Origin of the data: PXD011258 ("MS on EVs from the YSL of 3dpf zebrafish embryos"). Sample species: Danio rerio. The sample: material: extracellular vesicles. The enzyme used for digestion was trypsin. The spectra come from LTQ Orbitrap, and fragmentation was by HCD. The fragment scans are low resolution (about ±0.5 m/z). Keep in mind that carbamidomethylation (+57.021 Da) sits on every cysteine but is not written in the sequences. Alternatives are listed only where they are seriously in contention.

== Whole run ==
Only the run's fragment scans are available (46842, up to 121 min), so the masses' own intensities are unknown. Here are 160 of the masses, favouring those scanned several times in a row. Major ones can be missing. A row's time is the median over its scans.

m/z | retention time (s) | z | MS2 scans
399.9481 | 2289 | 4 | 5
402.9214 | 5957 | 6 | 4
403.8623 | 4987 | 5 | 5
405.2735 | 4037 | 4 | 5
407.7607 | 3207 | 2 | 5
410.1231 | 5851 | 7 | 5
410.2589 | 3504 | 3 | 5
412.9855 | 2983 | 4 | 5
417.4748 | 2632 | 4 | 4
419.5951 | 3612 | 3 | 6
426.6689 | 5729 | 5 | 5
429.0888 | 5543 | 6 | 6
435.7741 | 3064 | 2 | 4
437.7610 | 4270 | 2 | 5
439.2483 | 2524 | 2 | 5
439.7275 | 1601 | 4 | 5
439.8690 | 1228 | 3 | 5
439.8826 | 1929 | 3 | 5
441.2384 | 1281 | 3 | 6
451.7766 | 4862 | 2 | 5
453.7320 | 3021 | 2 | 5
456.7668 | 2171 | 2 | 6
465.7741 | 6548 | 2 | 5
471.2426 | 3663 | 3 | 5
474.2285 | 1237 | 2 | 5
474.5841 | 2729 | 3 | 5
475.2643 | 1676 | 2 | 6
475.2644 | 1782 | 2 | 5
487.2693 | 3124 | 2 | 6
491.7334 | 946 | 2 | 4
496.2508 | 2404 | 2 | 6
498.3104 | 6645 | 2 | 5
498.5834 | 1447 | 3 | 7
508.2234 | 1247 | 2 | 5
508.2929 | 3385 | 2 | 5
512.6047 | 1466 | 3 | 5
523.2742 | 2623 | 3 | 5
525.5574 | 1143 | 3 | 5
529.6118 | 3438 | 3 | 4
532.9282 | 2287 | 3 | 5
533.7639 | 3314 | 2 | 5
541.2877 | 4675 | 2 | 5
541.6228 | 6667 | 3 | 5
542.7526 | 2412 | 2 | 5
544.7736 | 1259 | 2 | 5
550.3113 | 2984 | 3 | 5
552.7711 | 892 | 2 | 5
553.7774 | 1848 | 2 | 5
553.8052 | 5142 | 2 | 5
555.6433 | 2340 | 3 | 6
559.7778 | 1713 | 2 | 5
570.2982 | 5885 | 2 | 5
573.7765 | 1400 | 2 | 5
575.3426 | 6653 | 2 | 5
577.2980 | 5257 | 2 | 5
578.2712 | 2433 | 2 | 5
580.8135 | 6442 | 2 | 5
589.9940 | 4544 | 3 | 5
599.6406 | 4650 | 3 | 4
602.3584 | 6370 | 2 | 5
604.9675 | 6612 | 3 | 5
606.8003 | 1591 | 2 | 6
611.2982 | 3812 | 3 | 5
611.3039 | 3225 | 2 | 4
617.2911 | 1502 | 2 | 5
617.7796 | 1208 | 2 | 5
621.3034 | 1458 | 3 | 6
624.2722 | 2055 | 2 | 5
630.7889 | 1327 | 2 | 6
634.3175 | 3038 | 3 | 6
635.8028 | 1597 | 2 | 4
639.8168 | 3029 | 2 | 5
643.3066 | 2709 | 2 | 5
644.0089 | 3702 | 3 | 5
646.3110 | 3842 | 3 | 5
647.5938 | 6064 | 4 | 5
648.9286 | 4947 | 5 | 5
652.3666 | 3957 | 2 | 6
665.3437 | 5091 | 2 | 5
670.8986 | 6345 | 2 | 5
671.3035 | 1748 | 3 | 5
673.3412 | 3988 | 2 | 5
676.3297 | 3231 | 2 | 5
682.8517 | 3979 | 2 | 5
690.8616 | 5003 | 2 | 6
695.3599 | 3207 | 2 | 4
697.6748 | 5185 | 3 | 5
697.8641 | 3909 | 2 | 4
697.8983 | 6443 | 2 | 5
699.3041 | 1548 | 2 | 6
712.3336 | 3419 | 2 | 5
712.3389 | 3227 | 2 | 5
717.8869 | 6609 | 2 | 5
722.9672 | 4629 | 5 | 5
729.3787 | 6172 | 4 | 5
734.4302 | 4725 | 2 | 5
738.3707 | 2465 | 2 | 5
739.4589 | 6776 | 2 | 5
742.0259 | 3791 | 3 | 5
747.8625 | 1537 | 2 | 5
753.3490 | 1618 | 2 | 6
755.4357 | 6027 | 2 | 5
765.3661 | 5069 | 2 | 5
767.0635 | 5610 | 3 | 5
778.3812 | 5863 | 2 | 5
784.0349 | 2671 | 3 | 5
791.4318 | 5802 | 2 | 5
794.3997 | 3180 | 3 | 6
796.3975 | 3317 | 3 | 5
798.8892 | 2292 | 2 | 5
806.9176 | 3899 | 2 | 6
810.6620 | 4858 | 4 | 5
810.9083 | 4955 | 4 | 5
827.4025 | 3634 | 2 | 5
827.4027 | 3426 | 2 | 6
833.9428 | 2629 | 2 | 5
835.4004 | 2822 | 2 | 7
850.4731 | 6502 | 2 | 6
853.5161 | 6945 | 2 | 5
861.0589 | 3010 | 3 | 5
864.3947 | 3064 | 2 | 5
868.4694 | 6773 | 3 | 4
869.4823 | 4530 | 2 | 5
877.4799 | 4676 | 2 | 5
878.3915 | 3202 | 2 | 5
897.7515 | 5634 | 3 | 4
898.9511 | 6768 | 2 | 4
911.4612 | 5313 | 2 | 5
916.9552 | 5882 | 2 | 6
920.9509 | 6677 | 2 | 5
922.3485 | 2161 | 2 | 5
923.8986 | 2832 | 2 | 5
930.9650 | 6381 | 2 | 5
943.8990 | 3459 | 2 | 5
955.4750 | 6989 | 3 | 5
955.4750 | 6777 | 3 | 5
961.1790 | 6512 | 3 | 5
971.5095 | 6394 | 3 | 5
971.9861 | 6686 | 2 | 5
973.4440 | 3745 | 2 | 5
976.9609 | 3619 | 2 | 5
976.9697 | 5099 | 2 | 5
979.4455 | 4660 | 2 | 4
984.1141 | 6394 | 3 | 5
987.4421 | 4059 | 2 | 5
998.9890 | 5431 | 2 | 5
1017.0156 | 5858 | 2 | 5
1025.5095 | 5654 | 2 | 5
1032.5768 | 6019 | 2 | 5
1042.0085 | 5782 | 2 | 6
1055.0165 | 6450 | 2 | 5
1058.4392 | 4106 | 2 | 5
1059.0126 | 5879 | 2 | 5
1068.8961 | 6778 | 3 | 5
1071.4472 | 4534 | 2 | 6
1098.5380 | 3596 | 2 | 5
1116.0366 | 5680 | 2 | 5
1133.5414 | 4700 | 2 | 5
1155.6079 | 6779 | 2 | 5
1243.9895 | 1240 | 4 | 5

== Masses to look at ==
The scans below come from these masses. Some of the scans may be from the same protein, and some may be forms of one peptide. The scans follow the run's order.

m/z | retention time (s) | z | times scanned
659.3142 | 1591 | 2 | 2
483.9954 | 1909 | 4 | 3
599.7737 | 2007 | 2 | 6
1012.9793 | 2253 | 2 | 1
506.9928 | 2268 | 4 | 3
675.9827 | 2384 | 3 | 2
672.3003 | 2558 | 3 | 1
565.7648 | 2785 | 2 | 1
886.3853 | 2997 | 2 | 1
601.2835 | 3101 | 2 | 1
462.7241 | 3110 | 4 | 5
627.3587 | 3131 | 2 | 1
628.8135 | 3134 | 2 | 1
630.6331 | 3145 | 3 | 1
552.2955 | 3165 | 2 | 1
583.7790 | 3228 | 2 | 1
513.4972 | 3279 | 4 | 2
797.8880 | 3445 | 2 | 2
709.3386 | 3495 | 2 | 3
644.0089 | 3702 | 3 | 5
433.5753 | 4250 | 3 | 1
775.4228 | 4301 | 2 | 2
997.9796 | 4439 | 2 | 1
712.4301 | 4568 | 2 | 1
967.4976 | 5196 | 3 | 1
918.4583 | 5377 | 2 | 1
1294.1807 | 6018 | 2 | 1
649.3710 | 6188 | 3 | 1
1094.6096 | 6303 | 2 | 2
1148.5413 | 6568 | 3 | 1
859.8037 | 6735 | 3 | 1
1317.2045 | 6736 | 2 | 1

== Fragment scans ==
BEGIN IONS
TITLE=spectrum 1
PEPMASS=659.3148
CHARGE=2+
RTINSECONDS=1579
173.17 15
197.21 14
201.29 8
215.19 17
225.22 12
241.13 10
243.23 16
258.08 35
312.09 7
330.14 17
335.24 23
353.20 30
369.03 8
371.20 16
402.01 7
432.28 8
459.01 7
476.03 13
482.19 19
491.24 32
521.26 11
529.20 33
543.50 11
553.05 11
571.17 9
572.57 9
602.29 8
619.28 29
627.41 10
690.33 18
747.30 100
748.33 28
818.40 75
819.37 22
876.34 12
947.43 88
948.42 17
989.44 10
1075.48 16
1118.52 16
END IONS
Peptide candidates: {"ELQEAGAQGVCR": 0.99}
Assignments: 335.24 is y2 +CR, 491.24 is y4 +GV, 619.28 is y5 +Q, 690.33 is y6 +A, 747.30 is y7 +G, 818.40 is y8 +A, 947.43 is y9 +E, 1075.48 is y10 +Q, 243.23 is b2 +EL, 371.20 is b3 +Q, 571.17 is b5 +EA, 602.29 is y5-17, 529.20 is y10-18^2, 225.22 is b2-18, 353.20 is b3-18, 482.19 is b4-18, 215.19 is a2, 748.33 is y7 isotope, 819.37 is y8 isotope, 948.42 is y9 isotope

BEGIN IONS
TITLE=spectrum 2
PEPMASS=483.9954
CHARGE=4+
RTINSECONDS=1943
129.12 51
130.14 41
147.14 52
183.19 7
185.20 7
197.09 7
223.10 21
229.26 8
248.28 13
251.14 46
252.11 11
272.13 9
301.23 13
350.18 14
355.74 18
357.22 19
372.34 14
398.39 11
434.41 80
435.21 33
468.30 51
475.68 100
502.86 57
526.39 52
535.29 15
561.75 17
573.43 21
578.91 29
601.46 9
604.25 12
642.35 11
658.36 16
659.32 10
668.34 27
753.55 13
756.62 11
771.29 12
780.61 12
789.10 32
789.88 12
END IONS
Peptide candidates: {"HLVANNKDM(ox)VHDDAPLK": 0.99}
Assignments: 147.14 is y1 +K, 357.22 is y3 +PL, 272.13 is y5^2 +DA, 658.36 is y6 +D, 398.39 is y7^2 +H, 578.91 is y10^2 +DM(ox)V, 251.14 is b2 +HL, 350.18 is b3 +V, 535.29 is b5 +AN, 753.55 is b13^2, 502.86 is b13^3, 789.10 is b14^2 +A, 526.39 is b14^3, 129.12 is y1-18, 223.10 is a2, 561.75 is y15^3 or b10-17^2

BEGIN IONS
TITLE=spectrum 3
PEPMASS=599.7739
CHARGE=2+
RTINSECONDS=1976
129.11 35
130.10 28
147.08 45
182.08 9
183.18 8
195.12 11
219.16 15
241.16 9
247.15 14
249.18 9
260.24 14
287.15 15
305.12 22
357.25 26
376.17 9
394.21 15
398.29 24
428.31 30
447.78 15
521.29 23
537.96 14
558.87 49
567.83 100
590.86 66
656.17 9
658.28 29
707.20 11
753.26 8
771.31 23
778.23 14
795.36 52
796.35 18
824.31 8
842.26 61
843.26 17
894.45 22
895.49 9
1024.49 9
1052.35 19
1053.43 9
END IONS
Compared with scan 2, this peptide measures about 734.42 Da lighter. The peaks in common include scan 2's y1, y3, y6 and y7^2.
Peptide candidates: {"(ac)-DM(ox)VHDDAPLK": 0.75, "another sequence or form": 0.25}
Assignments: 147.08 is y1 +K, 260.24 is y2 +L, 357.25 is y3 +P, 428.31 is y4 +A, 658.28 is y6 +DD, 795.36 is y7 +H, 398.29 is y7^2, 894.45 is y8 +V, 447.78 is y8^2, 521.29 is y9^2 +M(ox), 305.12 is b2 +(ac)-DM(ox), 656.17 is b5 +VHD, 771.31 is b6 +D, 842.26 is b7 +A, 1052.35 is b9 +PL, 129.11 is y1-18, 1024.49 is y9-17, 287.15 is b2-18, 753.26 is b6-18, 824.31 is b7-18, 376.17 is a3, 590.86 is p-18^2, 796.35 is y7 isotope, 843.26 is b7 isotope, 895.49 is y8 isotope, 1053.43 is b9 isotope

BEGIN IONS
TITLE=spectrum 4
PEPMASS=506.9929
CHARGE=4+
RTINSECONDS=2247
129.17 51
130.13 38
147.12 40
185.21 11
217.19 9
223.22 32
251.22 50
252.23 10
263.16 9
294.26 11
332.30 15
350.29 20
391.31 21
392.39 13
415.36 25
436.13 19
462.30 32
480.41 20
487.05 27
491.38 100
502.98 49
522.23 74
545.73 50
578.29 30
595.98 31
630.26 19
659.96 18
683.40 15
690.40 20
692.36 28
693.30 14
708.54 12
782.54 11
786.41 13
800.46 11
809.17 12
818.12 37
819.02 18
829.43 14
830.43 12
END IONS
Peptide candidates: {"HLVENNKDM(ox)VHDDAPFK": 0.99}
Assignments: 147.12 is y1 +K, 294.26 is y2 +F, 391.31 is y3 +P, 462.30 is y4 +A, 692.36 is y6 +DD, 829.43 is y7 +H, 415.36 is y7^2, 595.98 is y10^2 +DM(ox)V, 659.96 is y11^2 +K, 630.26 is y16^3, 251.22 is b2 +HL, 350.29 is b3 +V, 782.54 is b13^2, 522.23 is b13^3, 818.12 is b14^2 +A, 545.73 is b14^3, 578.29 is b15^3 +P, 129.17 is y1-18, 332.30 is b3-18, 690.40 is b6-17, 223.22 is a2, 693.30 is y6 isotope

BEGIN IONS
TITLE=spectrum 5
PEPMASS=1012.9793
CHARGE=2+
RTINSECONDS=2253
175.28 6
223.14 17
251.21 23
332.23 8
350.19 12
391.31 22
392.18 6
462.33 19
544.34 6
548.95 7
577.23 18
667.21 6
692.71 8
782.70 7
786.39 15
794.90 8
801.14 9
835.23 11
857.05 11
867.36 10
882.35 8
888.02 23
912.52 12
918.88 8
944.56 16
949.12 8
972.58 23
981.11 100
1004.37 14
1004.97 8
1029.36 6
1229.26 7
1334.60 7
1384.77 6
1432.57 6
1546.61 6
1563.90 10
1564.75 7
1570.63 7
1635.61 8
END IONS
Same neutral mass as scan 4, in a different charge state and at about the same time. The peaks in common include that scan's b2, b3, b13^2, y3 and y4.
Peptide candidates: {"HLVENNKDM(ox)VHDDAPFK": 0.99}
Assignments: 391.31 is y3 +PFK, 462.33 is y4 +A, 577.23 is y5 +D, 1432.57 is y12, 888.02 is y15^2 +VEN, 944.56 is y16^2 +L, 251.21 is b2 +HL, 350.19 is b3 +V, 835.23 is b7, 1563.90 is b13, 782.70 is b13^2, 332.23 is b3-18, 223.14 is a2, 1004.37 is p-18^2, 392.18 is y3 isotope, 1564.75 is b13 isotope

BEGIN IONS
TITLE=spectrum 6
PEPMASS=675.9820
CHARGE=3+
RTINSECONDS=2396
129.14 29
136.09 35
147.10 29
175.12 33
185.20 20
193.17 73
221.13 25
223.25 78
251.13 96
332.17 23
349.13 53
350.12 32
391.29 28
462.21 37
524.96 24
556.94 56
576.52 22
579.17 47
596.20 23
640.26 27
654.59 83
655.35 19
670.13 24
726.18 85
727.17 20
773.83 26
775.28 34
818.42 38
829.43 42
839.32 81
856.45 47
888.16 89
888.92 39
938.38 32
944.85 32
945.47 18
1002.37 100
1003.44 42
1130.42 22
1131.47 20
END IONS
Peptide candidates: {"HLVEN(deam)NKDM(ox)VHDDAPFK": 0.50, "HLVENN(deam)KDM(ox)VHDDAPFK": 0.35, "another sequence or form": 0.15}
The site of the modification is ambiguous.
Assignments under the best match: 147.10 is y1 +K, 391.29 is y3 +PF, 462.21 is y4 +A, 829.43 is y7 +HDD, 596.20 is y10^2 +DM(ox)V, 839.32 is y14^2, 888.16 is y15^2 +V, 944.85 is y16^2 +L, 251.13 is b2 +HL, 129.14 is y1-18, 332.17 is b3-18, 773.83 is b13-18^2, 223.25 is a2, 818.42 is b14^2 or b7-18, 670.13 is p-18^3

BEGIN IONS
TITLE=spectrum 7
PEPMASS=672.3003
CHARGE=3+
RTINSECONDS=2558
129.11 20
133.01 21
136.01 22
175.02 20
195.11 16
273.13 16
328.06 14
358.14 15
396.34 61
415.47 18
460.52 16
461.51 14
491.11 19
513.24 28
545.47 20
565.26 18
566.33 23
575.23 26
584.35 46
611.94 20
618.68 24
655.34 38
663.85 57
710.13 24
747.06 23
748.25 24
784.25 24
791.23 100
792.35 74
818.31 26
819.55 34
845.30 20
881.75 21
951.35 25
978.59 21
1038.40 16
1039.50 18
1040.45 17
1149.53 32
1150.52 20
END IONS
Peptide candidates: {"KDVGLAYTESCPECTER": 0.99}
Assignments: 175.02 is y1 +R, 565.26 is y4 +CTE, 791.23 is y6 +PE, 396.34 is y6^2, 951.35 is y7 +C, 1038.40 is y8 +S, 513.24 is b5, 575.23 is y9-18^2, 566.33 is b6-18, 584.35 is y9^2 or b6, 136.01 is imm Y

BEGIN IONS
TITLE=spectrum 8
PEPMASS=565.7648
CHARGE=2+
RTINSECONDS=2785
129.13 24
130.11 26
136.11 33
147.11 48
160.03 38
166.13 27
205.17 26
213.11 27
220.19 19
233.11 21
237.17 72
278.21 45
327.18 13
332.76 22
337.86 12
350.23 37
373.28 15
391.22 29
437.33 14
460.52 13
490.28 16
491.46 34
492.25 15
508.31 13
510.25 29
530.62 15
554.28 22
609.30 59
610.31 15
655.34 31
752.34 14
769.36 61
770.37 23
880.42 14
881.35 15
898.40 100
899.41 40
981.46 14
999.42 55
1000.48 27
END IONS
Peptide candidates: {"MTENTYLMK": 0.99}
Assignments: 147.11 is y1 +K, 278.21 is y2 +M, 391.22 is y3 +L, 554.28 is y4 +Y, 655.34 is y5 +T, 769.36 is y6 +N, 898.40 is y7 +E, 999.42 is y8 +T, 233.11 is b2 +MT, 129.13 is y1-18, 130.11 is y1-17, 373.28 is y3-18, 752.34 is y6-17, 880.42 is y7-18, 881.35 is y7-17, 981.46 is y8-18, 205.17 is a2, 136.11 is imm Y, 770.37 is y6 isotope, 899.41 is y7 isotope, 1000.48 is y8 isotope

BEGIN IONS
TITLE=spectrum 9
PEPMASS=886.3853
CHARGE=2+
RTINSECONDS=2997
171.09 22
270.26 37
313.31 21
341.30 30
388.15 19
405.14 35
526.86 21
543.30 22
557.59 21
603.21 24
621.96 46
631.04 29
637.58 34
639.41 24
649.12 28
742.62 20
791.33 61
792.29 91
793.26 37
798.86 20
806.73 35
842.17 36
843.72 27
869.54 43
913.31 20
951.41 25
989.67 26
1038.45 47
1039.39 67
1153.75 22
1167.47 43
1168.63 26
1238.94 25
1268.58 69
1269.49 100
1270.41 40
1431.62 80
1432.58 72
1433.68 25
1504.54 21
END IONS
Compared with scan 7, this peptide measures about 243.12 Da lighter. Shared peaks include scan 7's y6, y7 and y8. Moved by the same mass: scan 7's b5 to 270.26 (b3 here).
Peptide candidates: {"VGLAYTESCPECTER": 0.99}
Assignments: 405.14 is y3 +TER, 791.33 is y6 +PEC, 951.41 is y7 +C, 1038.45 is y8 +S, 1167.47 is y9 +E, 1268.58 is y10 +T, 1431.62 is y11 +Y, 270.26 is b3 +VGL, 341.30 is b4 +A, 388.15 is y3-17, 313.31 is a4, 1168.63 is y9 isotope, 1432.58 is y11 isotope

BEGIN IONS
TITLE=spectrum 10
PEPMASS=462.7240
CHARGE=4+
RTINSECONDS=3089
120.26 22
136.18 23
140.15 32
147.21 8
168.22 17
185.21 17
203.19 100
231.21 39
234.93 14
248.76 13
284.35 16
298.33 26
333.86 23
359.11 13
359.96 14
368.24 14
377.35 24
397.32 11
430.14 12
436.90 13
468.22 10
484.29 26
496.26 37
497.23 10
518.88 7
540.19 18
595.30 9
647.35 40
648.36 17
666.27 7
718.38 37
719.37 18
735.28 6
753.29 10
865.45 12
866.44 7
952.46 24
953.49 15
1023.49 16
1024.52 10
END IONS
Peptide candidates: {"TEPNM(ox)HVASFAYSHIK": 0.60, "TEPNMHVSSFAYSHIK": 0.40}
More than one sequence is compatible with the scan.
Assignments under the best match: 147.21 is y1 +K, 397.32 is y3 +HI, 484.29 is y4 +S, 647.35 is y5 +Y, 718.38 is y6 +A, 359.96 is y6^2, 865.45 is y7 +F, 952.46 is y8 +S, 1023.49 is y9 +A, 540.19 is y14^3, 231.21 is b2 +TE, 203.19 is a2, 136.18 is imm Y, 648.36 is y5 isotope, 719.37 is y6 isotope, 866.44 is y7 isotope, 953.49 is y8 isotope, 1024.52 is y9 isotope

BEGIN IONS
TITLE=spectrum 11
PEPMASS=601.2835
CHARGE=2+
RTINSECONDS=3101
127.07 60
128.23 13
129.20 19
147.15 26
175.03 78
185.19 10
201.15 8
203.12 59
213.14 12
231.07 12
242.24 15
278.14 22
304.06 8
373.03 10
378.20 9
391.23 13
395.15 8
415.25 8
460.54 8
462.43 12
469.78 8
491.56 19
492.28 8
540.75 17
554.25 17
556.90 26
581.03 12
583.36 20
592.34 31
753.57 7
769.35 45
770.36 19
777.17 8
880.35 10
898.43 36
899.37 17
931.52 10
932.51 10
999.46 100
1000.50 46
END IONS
Against scan 8, this peptide measures about 71.04 Da heavier. Shared peaks include that scan's y1, y2, y3, y4, y6, y7 and y8. Moved by the same mass: scan 8's b2 to 304.06 (b3 here).
Peptide candidates: {"AMTENTYLMK": 0.99}
Assignments: 147.15 is y1 +K, 278.14 is y2 +M, 391.23 is y3 +L, 554.25 is y4 +Y, 769.35 is y6 +NT, 898.43 is y7 +E, 999.46 is y8 +T, 203.12 is b2 +AM, 304.06 is b3 +T, 880.35 is y7-18, 556.90 is y9-18^2, 185.19 is b2-18, 415.25 is b4-18, 175.03 is a2, 592.34 is p-18^2, 770.36 is y6 isotope, 899.37 is y7 isotope, 1000.50 is y8 isotope

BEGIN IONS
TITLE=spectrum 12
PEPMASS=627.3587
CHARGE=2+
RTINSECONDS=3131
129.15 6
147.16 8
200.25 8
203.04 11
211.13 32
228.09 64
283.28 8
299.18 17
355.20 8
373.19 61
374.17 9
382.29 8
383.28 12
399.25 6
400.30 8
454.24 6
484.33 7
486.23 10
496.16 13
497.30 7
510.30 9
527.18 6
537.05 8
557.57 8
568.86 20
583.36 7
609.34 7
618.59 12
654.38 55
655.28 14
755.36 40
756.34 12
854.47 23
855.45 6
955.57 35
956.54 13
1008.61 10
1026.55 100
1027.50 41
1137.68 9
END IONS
Peptide candidates: {"VQATVTPALPEK": 0.99}
Assignments: 147.16 is y1 +K, 373.19 is y3 +PE, 486.23 is y4 +L, 654.38 is y6 +PA, 755.36 is y7 +T, 854.47 is y8 +V, 955.57 is y9 +T, 1026.55 is y10 +A, 228.09 is b2 +VQ, 299.18 is b3 +A, 400.30 is b4 +T, 129.15 is y1-18, 355.20 is y3-18, 1008.61 is y10-18, 1137.68 is y11-17, 568.86 is y11-18^2, 211.13 is b2-17, 382.29 is b4-18, 383.28 is b4-17, 583.36 is b6-17, 200.25 is a2, 618.59 is p-18^2, 374.17 is y3 isotope, 655.28 is y6 isotope, 756.34 is y7 isotope, 855.45 is y8 isotope, 956.54 is y9 isotope, 1027.50 is y10 isotope

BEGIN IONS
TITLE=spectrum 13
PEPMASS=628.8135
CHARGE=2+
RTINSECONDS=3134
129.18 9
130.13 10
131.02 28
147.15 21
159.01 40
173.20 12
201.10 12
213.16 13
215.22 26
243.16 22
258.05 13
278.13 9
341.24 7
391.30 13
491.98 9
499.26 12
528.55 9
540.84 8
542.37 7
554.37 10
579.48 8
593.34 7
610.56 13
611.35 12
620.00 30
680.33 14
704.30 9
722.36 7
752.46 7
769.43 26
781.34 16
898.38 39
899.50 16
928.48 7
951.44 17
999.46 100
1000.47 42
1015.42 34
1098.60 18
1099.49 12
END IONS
Peptide candidates: {"SAVTENTYLMK": 0.99}
Assignments: 147.15 is y1 +K, 278.13 is y2 +M, 391.30 is y3 +L, 554.37 is y4 +Y, 769.43 is y6 +NT, 898.38 is y7 +E, 999.46 is y8 +T, 1098.60 is y9 +V, 159.01 is b2 +SA, 258.05 is b3 +V, 129.18 is y1-18, 130.13 is y1-17, 752.46 is y6-17, 540.84 is y9-18^2, 341.24 is b4-18, 131.02 is a2, 951.44 is a9, 620.00 is p-18^2, 899.50 is y7 isotope, 1000.47 is y8 isotope, 1099.49 is y9 isotope

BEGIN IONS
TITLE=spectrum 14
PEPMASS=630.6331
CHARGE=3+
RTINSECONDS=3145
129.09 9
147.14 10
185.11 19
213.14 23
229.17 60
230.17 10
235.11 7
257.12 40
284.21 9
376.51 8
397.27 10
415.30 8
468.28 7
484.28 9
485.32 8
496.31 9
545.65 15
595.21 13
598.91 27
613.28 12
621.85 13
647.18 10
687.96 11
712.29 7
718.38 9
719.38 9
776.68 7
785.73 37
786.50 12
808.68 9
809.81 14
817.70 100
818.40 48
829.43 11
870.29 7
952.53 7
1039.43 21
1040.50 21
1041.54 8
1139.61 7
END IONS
Peptide candidates: {"(+26)-TEPNM(ox)HVSSFAYSHIK": 0.85, "another sequence or form": 0.15}
Assignments: 147.14 is y1 +K, 397.27 is y3 +HI, 484.28 is y4 +S, 718.38 is y6 +AY, 952.53 is y8 +SF, 1039.43 is y9 +S, 712.29 is y12^2 +M(ox)HV, 817.70 is y14^2 +PN, 545.65 is y14^3, 257.12 is b2 +(+26)-TE, 376.51 is b6^2, 613.28 is b11-18^2, 229.17 is a2, 129.09 is y1-18 or b2^2

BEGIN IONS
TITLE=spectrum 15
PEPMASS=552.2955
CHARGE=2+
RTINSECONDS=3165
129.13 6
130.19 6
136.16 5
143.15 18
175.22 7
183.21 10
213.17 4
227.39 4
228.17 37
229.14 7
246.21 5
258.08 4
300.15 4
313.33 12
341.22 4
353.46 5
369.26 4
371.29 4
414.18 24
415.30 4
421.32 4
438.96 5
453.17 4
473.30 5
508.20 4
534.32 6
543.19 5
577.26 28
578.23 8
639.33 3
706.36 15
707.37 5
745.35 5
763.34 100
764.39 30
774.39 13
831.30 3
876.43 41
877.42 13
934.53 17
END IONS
Peptide candidates: {"AGVLGEYPAAR": 0.99}
Assignments: 175.22 is y1 +R, 246.21 is y2 +A, 414.18 is y4 +PA, 577.26 is y5 +Y, 706.36 is y6 +E, 763.34 is y7 +G, 876.43 is y8 +L, 438.96 is y8^2, 129.13 is b2 +AG, 228.17 is b3 +V, 341.22 is b4 +L, 300.15 is y3-17, 745.35 is y7-18, 313.33 is a4, 136.16 is imm Y, 415.30 is y4 isotope, 578.23 is y5 isotope, 707.37 is y6 isotope, 764.39 is y7 isotope, 877.42 is y8 isotope

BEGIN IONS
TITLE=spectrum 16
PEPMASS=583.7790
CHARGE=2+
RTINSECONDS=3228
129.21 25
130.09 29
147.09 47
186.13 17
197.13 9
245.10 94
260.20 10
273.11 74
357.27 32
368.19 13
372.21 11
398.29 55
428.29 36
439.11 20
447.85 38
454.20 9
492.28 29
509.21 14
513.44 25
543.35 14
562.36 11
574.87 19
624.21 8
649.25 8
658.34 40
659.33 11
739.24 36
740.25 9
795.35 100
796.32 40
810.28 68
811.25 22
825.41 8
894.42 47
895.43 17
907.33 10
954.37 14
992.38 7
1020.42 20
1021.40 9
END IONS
Compared with scan 2, this peptide measures about 766.41 Da lighter. Shared peaks include scan 2's y1, y3, y6 and y7^2.
Peptide candidates: {"(+26)-DMVHDDAPLK": 0.85, "another sequence or form": 0.15}
Assignments: 147.09 is y1 +K, 260.20 is y2 +L, 357.27 is y3 +P, 428.29 is y4 +A, 543.35 is y5 +D, 658.34 is y6 +D, 795.35 is y7 +H, 398.29 is y7^2, 894.42 is y8 +V, 447.85 is y8^2, 513.44 is y9^2 +M, 273.11 is b2 +(+26)-DM, 372.21 is b3 +V, 509.21 is b4 +H, 624.21 is b5 +D, 739.24 is b6 +D, 810.28 is b7 +A, 907.33 is b8 +P, 454.20 is b8^2, 1020.42 is b9 +L, 130.09 is y1-17, 245.10 is a2, 992.38 is a9, 574.87 is p-18^2, 659.33 is y6 isotope, 740.25 is b6 isotope, 796.32 is y7 isotope, 811.25 is b7 isotope, 895.43 is y8 isotope, 1021.40 is b9 isotope

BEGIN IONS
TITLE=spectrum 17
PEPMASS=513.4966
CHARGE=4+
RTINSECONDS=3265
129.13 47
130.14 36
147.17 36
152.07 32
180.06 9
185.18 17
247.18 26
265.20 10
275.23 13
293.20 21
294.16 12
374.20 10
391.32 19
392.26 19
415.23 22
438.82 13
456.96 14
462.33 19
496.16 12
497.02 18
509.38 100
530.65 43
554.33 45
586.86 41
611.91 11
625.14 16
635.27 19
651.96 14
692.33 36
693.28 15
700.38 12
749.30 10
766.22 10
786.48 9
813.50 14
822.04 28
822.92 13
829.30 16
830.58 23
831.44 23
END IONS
Compared with scan 4, this peptide measures about 26.01 Da heavier. Recurring here: scan 4's y1, y2, y3, y4, y6, y7 and y7^2. Moved by the same mass, divided by the ion's charge: scan 4's b15^3 to 586.86.
Peptide candidates: {"(ac)-HLVENNKDMVHDDAPFK": 0.85, "another sequence or form": 0.15}
Assignments: 147.17 is y1 +K, 294.16 is y2 +F, 391.32 is y3 +P, 462.33 is y4 +A, 692.33 is y6 +DD, 829.30 is y7 +H, 415.23 is y7^2, 651.96 is y11^2, 766.22 is y13^2 +NN, 830.58 is y14^2 +E, 180.06 is b1 +(ac)-H, 293.20 is b2 +L, 635.27 is b5 +VEN, 749.30 is b6 +N, 497.02 is b8^2 +KD, 611.91 is b10^2 +MV, 586.86 is b15^3, 129.13 is y1-18, 275.23 is b2-18, 786.48 is b13-18^2, 152.07 is a1, 265.20 is a2, 374.20 is b3-18 or y3-17, 530.65 is y9^2 or b13^3, 554.33 is b14^3 or y14^3, 509.38 is p-18^4, 693.28 is y6 isotope

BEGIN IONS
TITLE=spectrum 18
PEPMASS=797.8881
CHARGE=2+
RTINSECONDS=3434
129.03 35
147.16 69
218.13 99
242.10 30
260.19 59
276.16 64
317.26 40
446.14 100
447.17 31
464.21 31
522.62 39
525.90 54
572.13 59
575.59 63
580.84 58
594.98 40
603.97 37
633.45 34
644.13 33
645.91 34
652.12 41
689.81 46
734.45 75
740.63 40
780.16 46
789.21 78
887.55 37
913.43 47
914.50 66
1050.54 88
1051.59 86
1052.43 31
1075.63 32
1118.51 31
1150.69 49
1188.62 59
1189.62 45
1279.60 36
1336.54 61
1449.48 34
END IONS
Peptide candidates: {"GCVEVHSYNAAFIK": 0.99}
Assignments: 147.16 is y1 +K, 260.19 is y2 +I, 913.43 is y8, 1050.54 is y9 +H, 525.90 is y9^2, 575.59 is y10^2 +V, 218.13 is b2 +GC, 317.26 is b3 +V, 446.14 is b4 +E, 1188.62 is b11, 594.98 is b11^2, 129.03 is y1-18, 789.21 is p-18^2, 447.17 is b4 isotope, 1189.62 is b11 isotope

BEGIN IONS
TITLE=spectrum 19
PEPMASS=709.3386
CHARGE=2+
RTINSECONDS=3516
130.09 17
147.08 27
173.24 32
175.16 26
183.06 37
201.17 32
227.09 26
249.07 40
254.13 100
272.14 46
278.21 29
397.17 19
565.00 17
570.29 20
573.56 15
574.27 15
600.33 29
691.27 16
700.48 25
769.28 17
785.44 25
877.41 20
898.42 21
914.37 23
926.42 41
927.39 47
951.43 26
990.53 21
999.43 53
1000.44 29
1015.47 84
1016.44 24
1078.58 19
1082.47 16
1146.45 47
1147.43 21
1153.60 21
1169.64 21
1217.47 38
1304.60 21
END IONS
Peptide candidates: {"LSAMTENTYLM(ox)K": 0.95, "LSAM(ox)TENTYLMK": 0.05}
The site of the modification is ambiguous.
Assignments under the best match: 147.08 is y1 +K, 570.29 is y4 +YLM(ox), 785.44 is y6 +NT, 914.37 is y7 +E, 1015.47 is y8 +T, 1146.45 is y9 +M, 1217.47 is y10 +A, 1304.60 is y11 +S, 201.17 is b2 +LS, 272.14 is b3 +A, 130.09 is y1-17, 600.33 is y10-18^2, 183.06 is b2-18, 254.13 is b3-18, 173.24 is a2, 700.48 is p-18^2, 1016.44 is y8 isotope, 1147.43 is y9 isotope

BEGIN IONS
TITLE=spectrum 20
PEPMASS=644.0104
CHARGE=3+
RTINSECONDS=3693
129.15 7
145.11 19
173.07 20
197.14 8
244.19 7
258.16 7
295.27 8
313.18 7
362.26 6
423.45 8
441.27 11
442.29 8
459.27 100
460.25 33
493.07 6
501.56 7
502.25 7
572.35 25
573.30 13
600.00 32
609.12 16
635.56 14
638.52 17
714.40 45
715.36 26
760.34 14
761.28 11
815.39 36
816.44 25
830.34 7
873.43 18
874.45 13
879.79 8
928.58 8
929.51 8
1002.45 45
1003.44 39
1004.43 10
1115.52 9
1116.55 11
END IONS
Peptide candidates: {"ATNSEKEIELTAALPSQK": 0.99}
Assignments: 362.26 is y3 +SQK, 459.27 is y4 +P, 572.35 is y5 +L, 714.40 is y7 +AA, 815.39 is y8 +T, 928.58 is y9 +L, 879.79 is y16^2, 173.07 is b2 +AT, 760.34 is b7, 873.43 is b8 +I, 1002.45 is b9 +E, 501.56 is b9^2, 1115.52 is b10 +L, 609.12 is b11^2 +T, 129.15 is y1-18, 258.16 is y2-17, 441.27 is y4-18, 600.00 is b11-18^2, 635.56 is b12-18^2, 145.11 is a2, 460.25 is y4 isotope, 573.30 is y5 isotope, 715.36 is y7 isotope, 874.45 is b8 isotope

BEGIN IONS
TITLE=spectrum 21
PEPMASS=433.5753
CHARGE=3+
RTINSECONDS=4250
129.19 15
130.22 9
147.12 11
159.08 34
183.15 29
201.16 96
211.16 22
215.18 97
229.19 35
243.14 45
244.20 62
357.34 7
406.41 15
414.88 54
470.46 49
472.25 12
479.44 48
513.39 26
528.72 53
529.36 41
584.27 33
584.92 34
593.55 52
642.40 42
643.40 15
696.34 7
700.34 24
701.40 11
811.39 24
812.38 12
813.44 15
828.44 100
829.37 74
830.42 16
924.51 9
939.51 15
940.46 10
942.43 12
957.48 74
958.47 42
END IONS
Peptide candidates: {"LEVEWERLPK": 0.99}
Assignments: 147.12 is y1 +K, 244.20 is y2 +P, 357.34 is y3 +L, 513.39 is y4 +R, 642.40 is y5 +E, 828.44 is y6 +W, 414.88 is y6^2, 957.48 is y7 +E, 479.44 is y7^2, 593.55 is y9^2 +EV, 243.14 is b2 +LE, 942.43 is b7, 129.19 is y1-18, 939.51 is y7-18, 924.51 is b7-18, 215.18 is a2, 528.72 is y8^2 or b8^2, 159.08 is imm W, 643.40 is y5 isotope, 940.46 is y7-18 isotope, 958.47 is y7 isotope

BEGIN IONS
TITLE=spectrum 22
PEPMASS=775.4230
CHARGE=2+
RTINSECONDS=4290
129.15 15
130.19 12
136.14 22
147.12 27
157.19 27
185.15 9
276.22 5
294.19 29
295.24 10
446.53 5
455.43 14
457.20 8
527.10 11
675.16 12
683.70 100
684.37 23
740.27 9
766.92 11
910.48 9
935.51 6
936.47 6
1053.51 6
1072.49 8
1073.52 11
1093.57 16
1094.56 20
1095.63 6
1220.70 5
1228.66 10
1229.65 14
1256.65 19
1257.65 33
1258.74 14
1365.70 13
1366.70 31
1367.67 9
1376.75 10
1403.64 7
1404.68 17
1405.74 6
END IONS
Peptide candidates: {"ALPTDRPLASAYFK": 0.99}
Assignments: 147.12 is y1 +K, 294.19 is y2 +F, 457.20 is y3 +Y, 527.10 is y9^2, 1365.70 is y12 +PTD, 683.70 is y12^2, 185.15 is b2 +AL, 935.51 is b9, 1093.57 is b11 +SA, 1256.65 is b12 +Y, 1403.64 is b13 +F, 129.15 is y1-18, 276.22 is y2-18, 157.19 is a2, 1228.66 is a12, 136.14 is imm Y

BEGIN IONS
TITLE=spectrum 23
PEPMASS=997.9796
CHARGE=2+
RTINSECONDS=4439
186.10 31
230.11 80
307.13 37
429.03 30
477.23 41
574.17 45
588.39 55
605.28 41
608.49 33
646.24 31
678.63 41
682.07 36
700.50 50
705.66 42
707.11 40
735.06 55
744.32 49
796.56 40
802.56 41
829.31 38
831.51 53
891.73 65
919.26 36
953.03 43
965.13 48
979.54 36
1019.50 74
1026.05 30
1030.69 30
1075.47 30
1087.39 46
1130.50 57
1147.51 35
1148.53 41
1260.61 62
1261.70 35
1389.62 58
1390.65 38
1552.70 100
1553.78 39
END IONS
Peptide candidates: {"TQNVYEIQEDGIQGICK": 0.99}
Assignments: 307.13 is y2 +CK, 477.23 is y4 +GI, 605.28 is y5 +Q, 1019.50 is y9, 1147.51 is y10 +Q, 574.17 is y10^2, 1260.61 is y11 +I, 1389.62 is y12 +E, 1552.70 is y13 +Y, 230.11 is b2 +TQ, 1261.70 is y11 isotope, 1553.78 is y13 isotope

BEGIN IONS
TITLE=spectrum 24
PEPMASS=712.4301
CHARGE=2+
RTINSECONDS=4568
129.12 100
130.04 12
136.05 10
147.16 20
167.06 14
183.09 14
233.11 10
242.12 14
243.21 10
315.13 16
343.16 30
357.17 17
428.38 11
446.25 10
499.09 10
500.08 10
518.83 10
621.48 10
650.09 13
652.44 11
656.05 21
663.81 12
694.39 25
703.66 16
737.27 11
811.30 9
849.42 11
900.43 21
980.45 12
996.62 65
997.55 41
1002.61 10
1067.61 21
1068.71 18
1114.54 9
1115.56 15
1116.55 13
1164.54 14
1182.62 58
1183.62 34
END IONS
Peptide candidates: {"IKDAPAQIVEVLK": 0.99}
Assignments: 147.16 is y1 +K, 996.62 is y9, 1067.61 is y10 +A, 1182.62 is y11 +D, 656.05 is y12^2 +K, 242.12 is b2 +IK, 357.17 is b3 +D, 1164.54 is b11, 129.12 is y1-18, 703.66 is p-18^2, 997.55 is y9 isotope, 1183.62 is y11 isotope

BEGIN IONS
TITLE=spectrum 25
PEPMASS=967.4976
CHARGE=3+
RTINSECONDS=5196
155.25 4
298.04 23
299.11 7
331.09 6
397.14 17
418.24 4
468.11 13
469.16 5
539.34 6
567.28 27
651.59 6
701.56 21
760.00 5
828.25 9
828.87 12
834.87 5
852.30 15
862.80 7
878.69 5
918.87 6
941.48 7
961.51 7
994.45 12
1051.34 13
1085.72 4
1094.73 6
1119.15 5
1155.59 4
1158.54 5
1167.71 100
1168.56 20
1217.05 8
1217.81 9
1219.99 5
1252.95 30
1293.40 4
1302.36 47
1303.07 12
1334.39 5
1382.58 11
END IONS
Peptide candidates: {"HCVAVPTCPAELLRPIHETATEAISK": 0.90}
Assignments: 418.24 is y4, 1119.15 is y20^2, 1167.71 is y21^2 +P, 1217.05 is y22^2 +V, 1252.95 is y23^2 +A, 1302.36 is y24^2 +V, 1382.58 is y25^2 +C, 298.04 is b2 +HC, 397.14 is b3 +V, 468.11 is b4 +A, 567.28 is b5 +V, 651.59 is b17^3, 828.87 is b22^3, 852.30 is b23^3 +A, 1334.39 is b24^2 +I, 918.87 is b25^3 +S, 1158.54 is y21-18^2, 1293.40 is y24-18^2, 539.34 is a5, 994.45 is a9, 961.51 is p-18^3, 469.16 is b4 isotope

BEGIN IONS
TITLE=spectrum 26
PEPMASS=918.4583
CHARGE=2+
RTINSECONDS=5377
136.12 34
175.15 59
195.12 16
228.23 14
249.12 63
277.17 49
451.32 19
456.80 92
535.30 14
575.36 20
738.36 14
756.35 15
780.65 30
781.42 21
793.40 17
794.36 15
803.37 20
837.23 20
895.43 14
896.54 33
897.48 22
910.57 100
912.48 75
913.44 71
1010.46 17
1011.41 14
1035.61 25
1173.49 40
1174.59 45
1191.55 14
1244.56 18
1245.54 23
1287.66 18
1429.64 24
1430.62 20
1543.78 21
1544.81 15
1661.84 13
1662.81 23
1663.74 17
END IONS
Peptide candidates: {"YILNAAYDTGFRFER": 0.90}
Assignments: 175.15 is y1 +R, 451.32 is y3 +FE, 912.48 is y7, 456.80 is y7^2, 780.65 is y13^2, 837.23 is y14^2 +I, 277.17 is b2 +YI, 575.36 is b5 +LNA, 1661.84 is b14, 793.40 is y6-18, 895.43 is y7-17, 1010.46 is y8-17, 1244.56 is y10-17, 1429.64 is y12-17, 249.12 is a2, 1011.41 is y8-17 isotope, 1430.62 is y12-17 isotope

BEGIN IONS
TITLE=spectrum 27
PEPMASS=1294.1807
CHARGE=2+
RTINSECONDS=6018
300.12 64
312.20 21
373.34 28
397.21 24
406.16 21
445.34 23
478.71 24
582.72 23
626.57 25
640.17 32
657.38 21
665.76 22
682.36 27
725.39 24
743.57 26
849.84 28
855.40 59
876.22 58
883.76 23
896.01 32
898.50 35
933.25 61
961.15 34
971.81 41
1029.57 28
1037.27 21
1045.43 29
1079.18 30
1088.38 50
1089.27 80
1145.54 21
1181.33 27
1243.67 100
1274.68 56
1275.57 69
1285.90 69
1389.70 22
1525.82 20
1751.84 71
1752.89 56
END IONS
Peptide candidates: {"VEALPVDLPEHIASASFETHAVVR": 0.90}
Assignments: 373.34 is y3 +VVR, 682.36 is y6 +THA, 1274.68 is y12, 876.22 is y16^2, 1088.38 is y20^2, 300.12 is b3 +VEA, 657.38 is b12^2, 1045.43 is y9 or b10-18

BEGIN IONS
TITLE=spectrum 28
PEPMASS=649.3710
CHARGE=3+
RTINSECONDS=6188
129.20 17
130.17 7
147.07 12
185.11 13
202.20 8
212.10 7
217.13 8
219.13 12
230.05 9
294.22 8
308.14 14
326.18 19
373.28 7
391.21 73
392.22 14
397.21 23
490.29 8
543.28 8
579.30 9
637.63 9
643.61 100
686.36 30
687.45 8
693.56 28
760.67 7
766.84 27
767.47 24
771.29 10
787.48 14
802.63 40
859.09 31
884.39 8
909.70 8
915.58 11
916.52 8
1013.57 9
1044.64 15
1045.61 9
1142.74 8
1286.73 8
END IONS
Peptide candidates: {"QTLAFVEIEKTPVVPFK": 0.99}
Assignments: 147.07 is y1 +K, 294.22 is y2 +F, 391.21 is y3 +P, 490.29 is y4 +V, 686.36 is y6 +PV, 787.48 is y7 +T, 915.58 is y8 +K, 1044.64 is y9 +E, 579.30 is y10^2 +I, 1286.73 is y11 +E, 693.56 is y12^2 +V, 766.84 is y13^2 +F, 802.63 is y14^2 +A, 859.09 is y15^2 +L, 909.70 is y16^2 +T, 230.05 is b2 +QT, 373.28 is y3-18, 212.10 is b2-18, 326.18 is b3-17, 397.21 is b4-17, 543.28 is b5-18, 771.29 is b7-18, 884.39 is b8-18, 1013.57 is b9-18, 392.22 is y3 isotope, 687.45 is y6 isotope, 1045.61 is y9 isotope

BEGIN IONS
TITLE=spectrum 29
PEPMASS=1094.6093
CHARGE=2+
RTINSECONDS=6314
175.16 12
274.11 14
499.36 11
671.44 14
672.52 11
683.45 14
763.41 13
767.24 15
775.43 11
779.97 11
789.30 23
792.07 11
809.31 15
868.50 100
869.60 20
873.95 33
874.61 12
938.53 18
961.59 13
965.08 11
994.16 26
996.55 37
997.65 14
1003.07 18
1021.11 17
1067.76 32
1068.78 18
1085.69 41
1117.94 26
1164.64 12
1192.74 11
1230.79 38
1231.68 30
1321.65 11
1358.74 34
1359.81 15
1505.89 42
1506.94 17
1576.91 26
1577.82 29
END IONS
Peptide candidates: {"ALQEGIAFQYAKPLLAAEVR": 0.99}
Assignments: 175.16 is y1 +R, 274.11 is y2 +V, 868.50 is y8, 996.55 is y9 +K, 1067.76 is y10 +A, 1230.79 is y11 +Y, 1358.74 is y12 +Q, 1505.89 is y13 +F, 1576.91 is y14 +A, 789.30 is y14^2, 873.95 is y16^2 +GI, 938.53 is y17^2 +E, 499.36 is b5, 683.45 is b7 +IA, 1192.74 is b11, 779.97 is y14-18^2, 1164.64 is a11, 1085.69 is p-18^2, 869.60 is y8 isotope, 997.65 is y9 isotope, 1068.78 is y10 isotope, 1231.68 is y11 isotope, 1359.81 is y12 isotope, 1506.94 is y13 isotope, 1577.82 is y14 isotope

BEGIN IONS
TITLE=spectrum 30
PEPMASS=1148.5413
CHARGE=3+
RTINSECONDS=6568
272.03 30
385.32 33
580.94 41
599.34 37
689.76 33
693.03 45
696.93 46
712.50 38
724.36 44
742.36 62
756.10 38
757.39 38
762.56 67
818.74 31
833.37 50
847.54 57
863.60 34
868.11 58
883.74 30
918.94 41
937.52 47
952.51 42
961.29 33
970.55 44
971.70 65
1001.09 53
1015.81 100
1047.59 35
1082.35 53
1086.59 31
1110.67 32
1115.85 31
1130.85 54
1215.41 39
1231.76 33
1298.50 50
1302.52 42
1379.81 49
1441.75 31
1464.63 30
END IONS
Peptide candidates: {"AFHM(ox)DYYHTPLMIGAAGSAYM(ox)INDAATILPR": 0.60, "AFHMDYYHTPLM(ox)IGAAGSAYM(ox)INDAATILPR": 0.25}
The site of the modification is ambiguous.
Assignments under the best match: 272.03 is y2 +PR, 385.32 is y3 +L, 599.34 is y5 +TI, 970.55 is y9, 1464.63 is y13, 961.29 is y19^2, 696.93 is b11^2, 762.56 is b12^2 +M, 847.54 is b14^2 +IG, 863.60 is b23^3

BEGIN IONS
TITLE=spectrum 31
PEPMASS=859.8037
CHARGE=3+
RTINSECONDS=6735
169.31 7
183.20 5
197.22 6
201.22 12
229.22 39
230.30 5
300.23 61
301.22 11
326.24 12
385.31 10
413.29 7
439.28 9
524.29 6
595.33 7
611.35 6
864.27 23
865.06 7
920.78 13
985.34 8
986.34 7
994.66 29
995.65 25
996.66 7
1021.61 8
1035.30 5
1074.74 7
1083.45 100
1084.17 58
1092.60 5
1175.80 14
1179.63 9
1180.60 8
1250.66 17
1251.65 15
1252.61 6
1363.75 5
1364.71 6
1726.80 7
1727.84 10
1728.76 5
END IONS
Peptide candidates: {"VEALPVELPEHIASASFETLAVVR": 0.90}
Assignments: 1021.61 is y9, 1092.60 is y10 +A, 1179.63 is y11 +S, 1250.66 is y12 +A, 1363.75 is y13 +I, 1726.80 is y16 +PEH, 864.27 is y16^2, 920.78 is y17^2 +L, 985.34 is y18^2 +E, 1083.45 is y20^2 +PV, 229.22 is b2 +VE, 300.23 is b3 +A, 413.29 is b4 +L, 201.22 is a2, 385.31 is a4, 1180.60 is y11 isotope, 1251.65 is y12 isotope, 1364.71 is y13 isotope

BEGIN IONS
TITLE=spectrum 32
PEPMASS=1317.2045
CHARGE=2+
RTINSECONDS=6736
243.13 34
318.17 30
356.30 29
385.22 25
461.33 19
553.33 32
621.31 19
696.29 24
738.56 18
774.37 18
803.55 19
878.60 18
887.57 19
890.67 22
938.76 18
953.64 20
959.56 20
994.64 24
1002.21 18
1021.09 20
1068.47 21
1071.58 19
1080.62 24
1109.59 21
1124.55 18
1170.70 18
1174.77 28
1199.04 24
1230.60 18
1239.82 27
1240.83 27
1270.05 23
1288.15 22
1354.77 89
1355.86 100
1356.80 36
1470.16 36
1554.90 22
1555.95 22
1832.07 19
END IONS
Peptide candidates: {"M(ox)VACIVLFEAEPSVALISSLAGALR": 0.90}
Assignments: 774.37 is y8, 887.57 is y9 +I, 1071.58 is y11 +AL, 1170.70 is y12 +V, 1354.77 is y14 +PS, 1554.90 is y16 +AE, 318.17 is b3 +M(ox)VA, 803.55 is b7, 1239.82 is y13-18, 1832.07 is a17, 1555.95 is y16 isotope

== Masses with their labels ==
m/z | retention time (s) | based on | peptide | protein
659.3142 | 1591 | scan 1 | ELQEAGAQGVCR | a variant or close relative of vtg1
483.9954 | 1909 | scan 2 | HLVANNKDM(ox)VHDDAPLK | a variant or close relative of vtg1
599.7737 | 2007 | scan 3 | (ac)-DM(ox)VHDDAPLK (uncertain) | a variant or close relative of vtg1, if the peptide is right
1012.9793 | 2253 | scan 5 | HLVENNKDM(ox)VHDDAPFK | a variant or close relative of vtg1
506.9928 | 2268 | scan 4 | HLVENNKDM(ox)VHDDAPFK | a variant or close relative of vtg1
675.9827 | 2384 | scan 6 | HLVEN(deam)NKDM(ox)VHDDAPFK (site uncertain) | a variant or close relative of vtg1
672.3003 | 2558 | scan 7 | KDVGLAYTESCPECTER | a variant or close relative of vtg1
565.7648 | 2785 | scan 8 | MTENTYLMK | a variant or close relative of vtg1
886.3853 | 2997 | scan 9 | VGLAYTESCPECTER | a variant or close relative of vtg1
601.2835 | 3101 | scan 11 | AMTENTYLMK | a variant or close relative of vtg1
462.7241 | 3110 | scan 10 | TEPNM(ox)HVASFAYSHIK (uncertain) | a variant or close relative of vtg1, if the peptide is right
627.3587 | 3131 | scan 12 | VQATVTPALPEK | a variant or close relative of vtg1
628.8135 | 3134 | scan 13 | SAVTENTYLMK | a variant or close relative of vtg1
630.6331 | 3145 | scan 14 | (+26)-TEPNM(ox)HVSSFAYSHIK | a variant or close relative of vtg1
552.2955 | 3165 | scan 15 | AGVLGEYPAAR | a variant or close relative of vtg1
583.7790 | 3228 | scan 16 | (+26)-DMVHDDAPLK | a variant or close relative of vtg1
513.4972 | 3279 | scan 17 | (ac)-HLVENNKDMVHDDAPFK | a variant or close relative of vtg1
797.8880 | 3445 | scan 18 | GCVEVHSYNAAFIK | a variant or close relative of vtg1
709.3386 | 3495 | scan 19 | LSAMTENTYLM(ox)K (site uncertain) | a variant or close relative of vtg1
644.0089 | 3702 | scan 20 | ATNSEKEIELTAALPSQK | a variant or close relative of vtg1
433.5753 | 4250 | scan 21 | LEVEWERLPK | a variant or close relative of vtg1
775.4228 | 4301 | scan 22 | ALPTDRPLASAYFK | a variant or close relative of vtg1
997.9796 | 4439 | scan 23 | TQNVYEIQEDGIQGICK | a variant or close relative of vtg1
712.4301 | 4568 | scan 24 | IKDAPAQIVEVLK | a variant or close relative of vtg1
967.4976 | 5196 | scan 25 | HCVAVPTCPAELLRPIHETATEAISK | a variant or close relative of vtg1
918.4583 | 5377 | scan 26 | YILNAAYDTGFRFER | a variant or close relative of vtg1
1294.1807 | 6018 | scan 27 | VEALPVDLPEHIASASFETHAVVR | a variant or close relative of vtg1
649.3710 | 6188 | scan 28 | QTLAFVEIEKTPVVPFK | a variant or close relative of vtg1
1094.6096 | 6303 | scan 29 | ALQEGIAFQYAKPLLAAEVR | a variant or close relative of vtg1
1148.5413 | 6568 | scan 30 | AFHM(ox)DYYHTPLMIGAAGSAYM(ox)INDAATILPR (site uncertain) | a variant or close relative of vtg1
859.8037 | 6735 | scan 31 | VEALPVELPEHIASASFETLAVVR | a variant or close relative of vtg1
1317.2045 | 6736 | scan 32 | M(ox)VACIVLFEAEPSVALISSLAGALR | a variant or close relative of vtg1

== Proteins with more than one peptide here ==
- Scans 1, 2, 4, 5, 6, 7, 8, 9, 11, 12, 13, 14, 15, 16, 17, 18, 19, 20, 21, 22, 23, 24, 25, 26, 27, 28, 29, 30, 31 and 32: 27 peptides of Vitellogenin 1 (vtg1, Q1LWN2) or of its close relatives. Scans 3 and 10 may belong here too.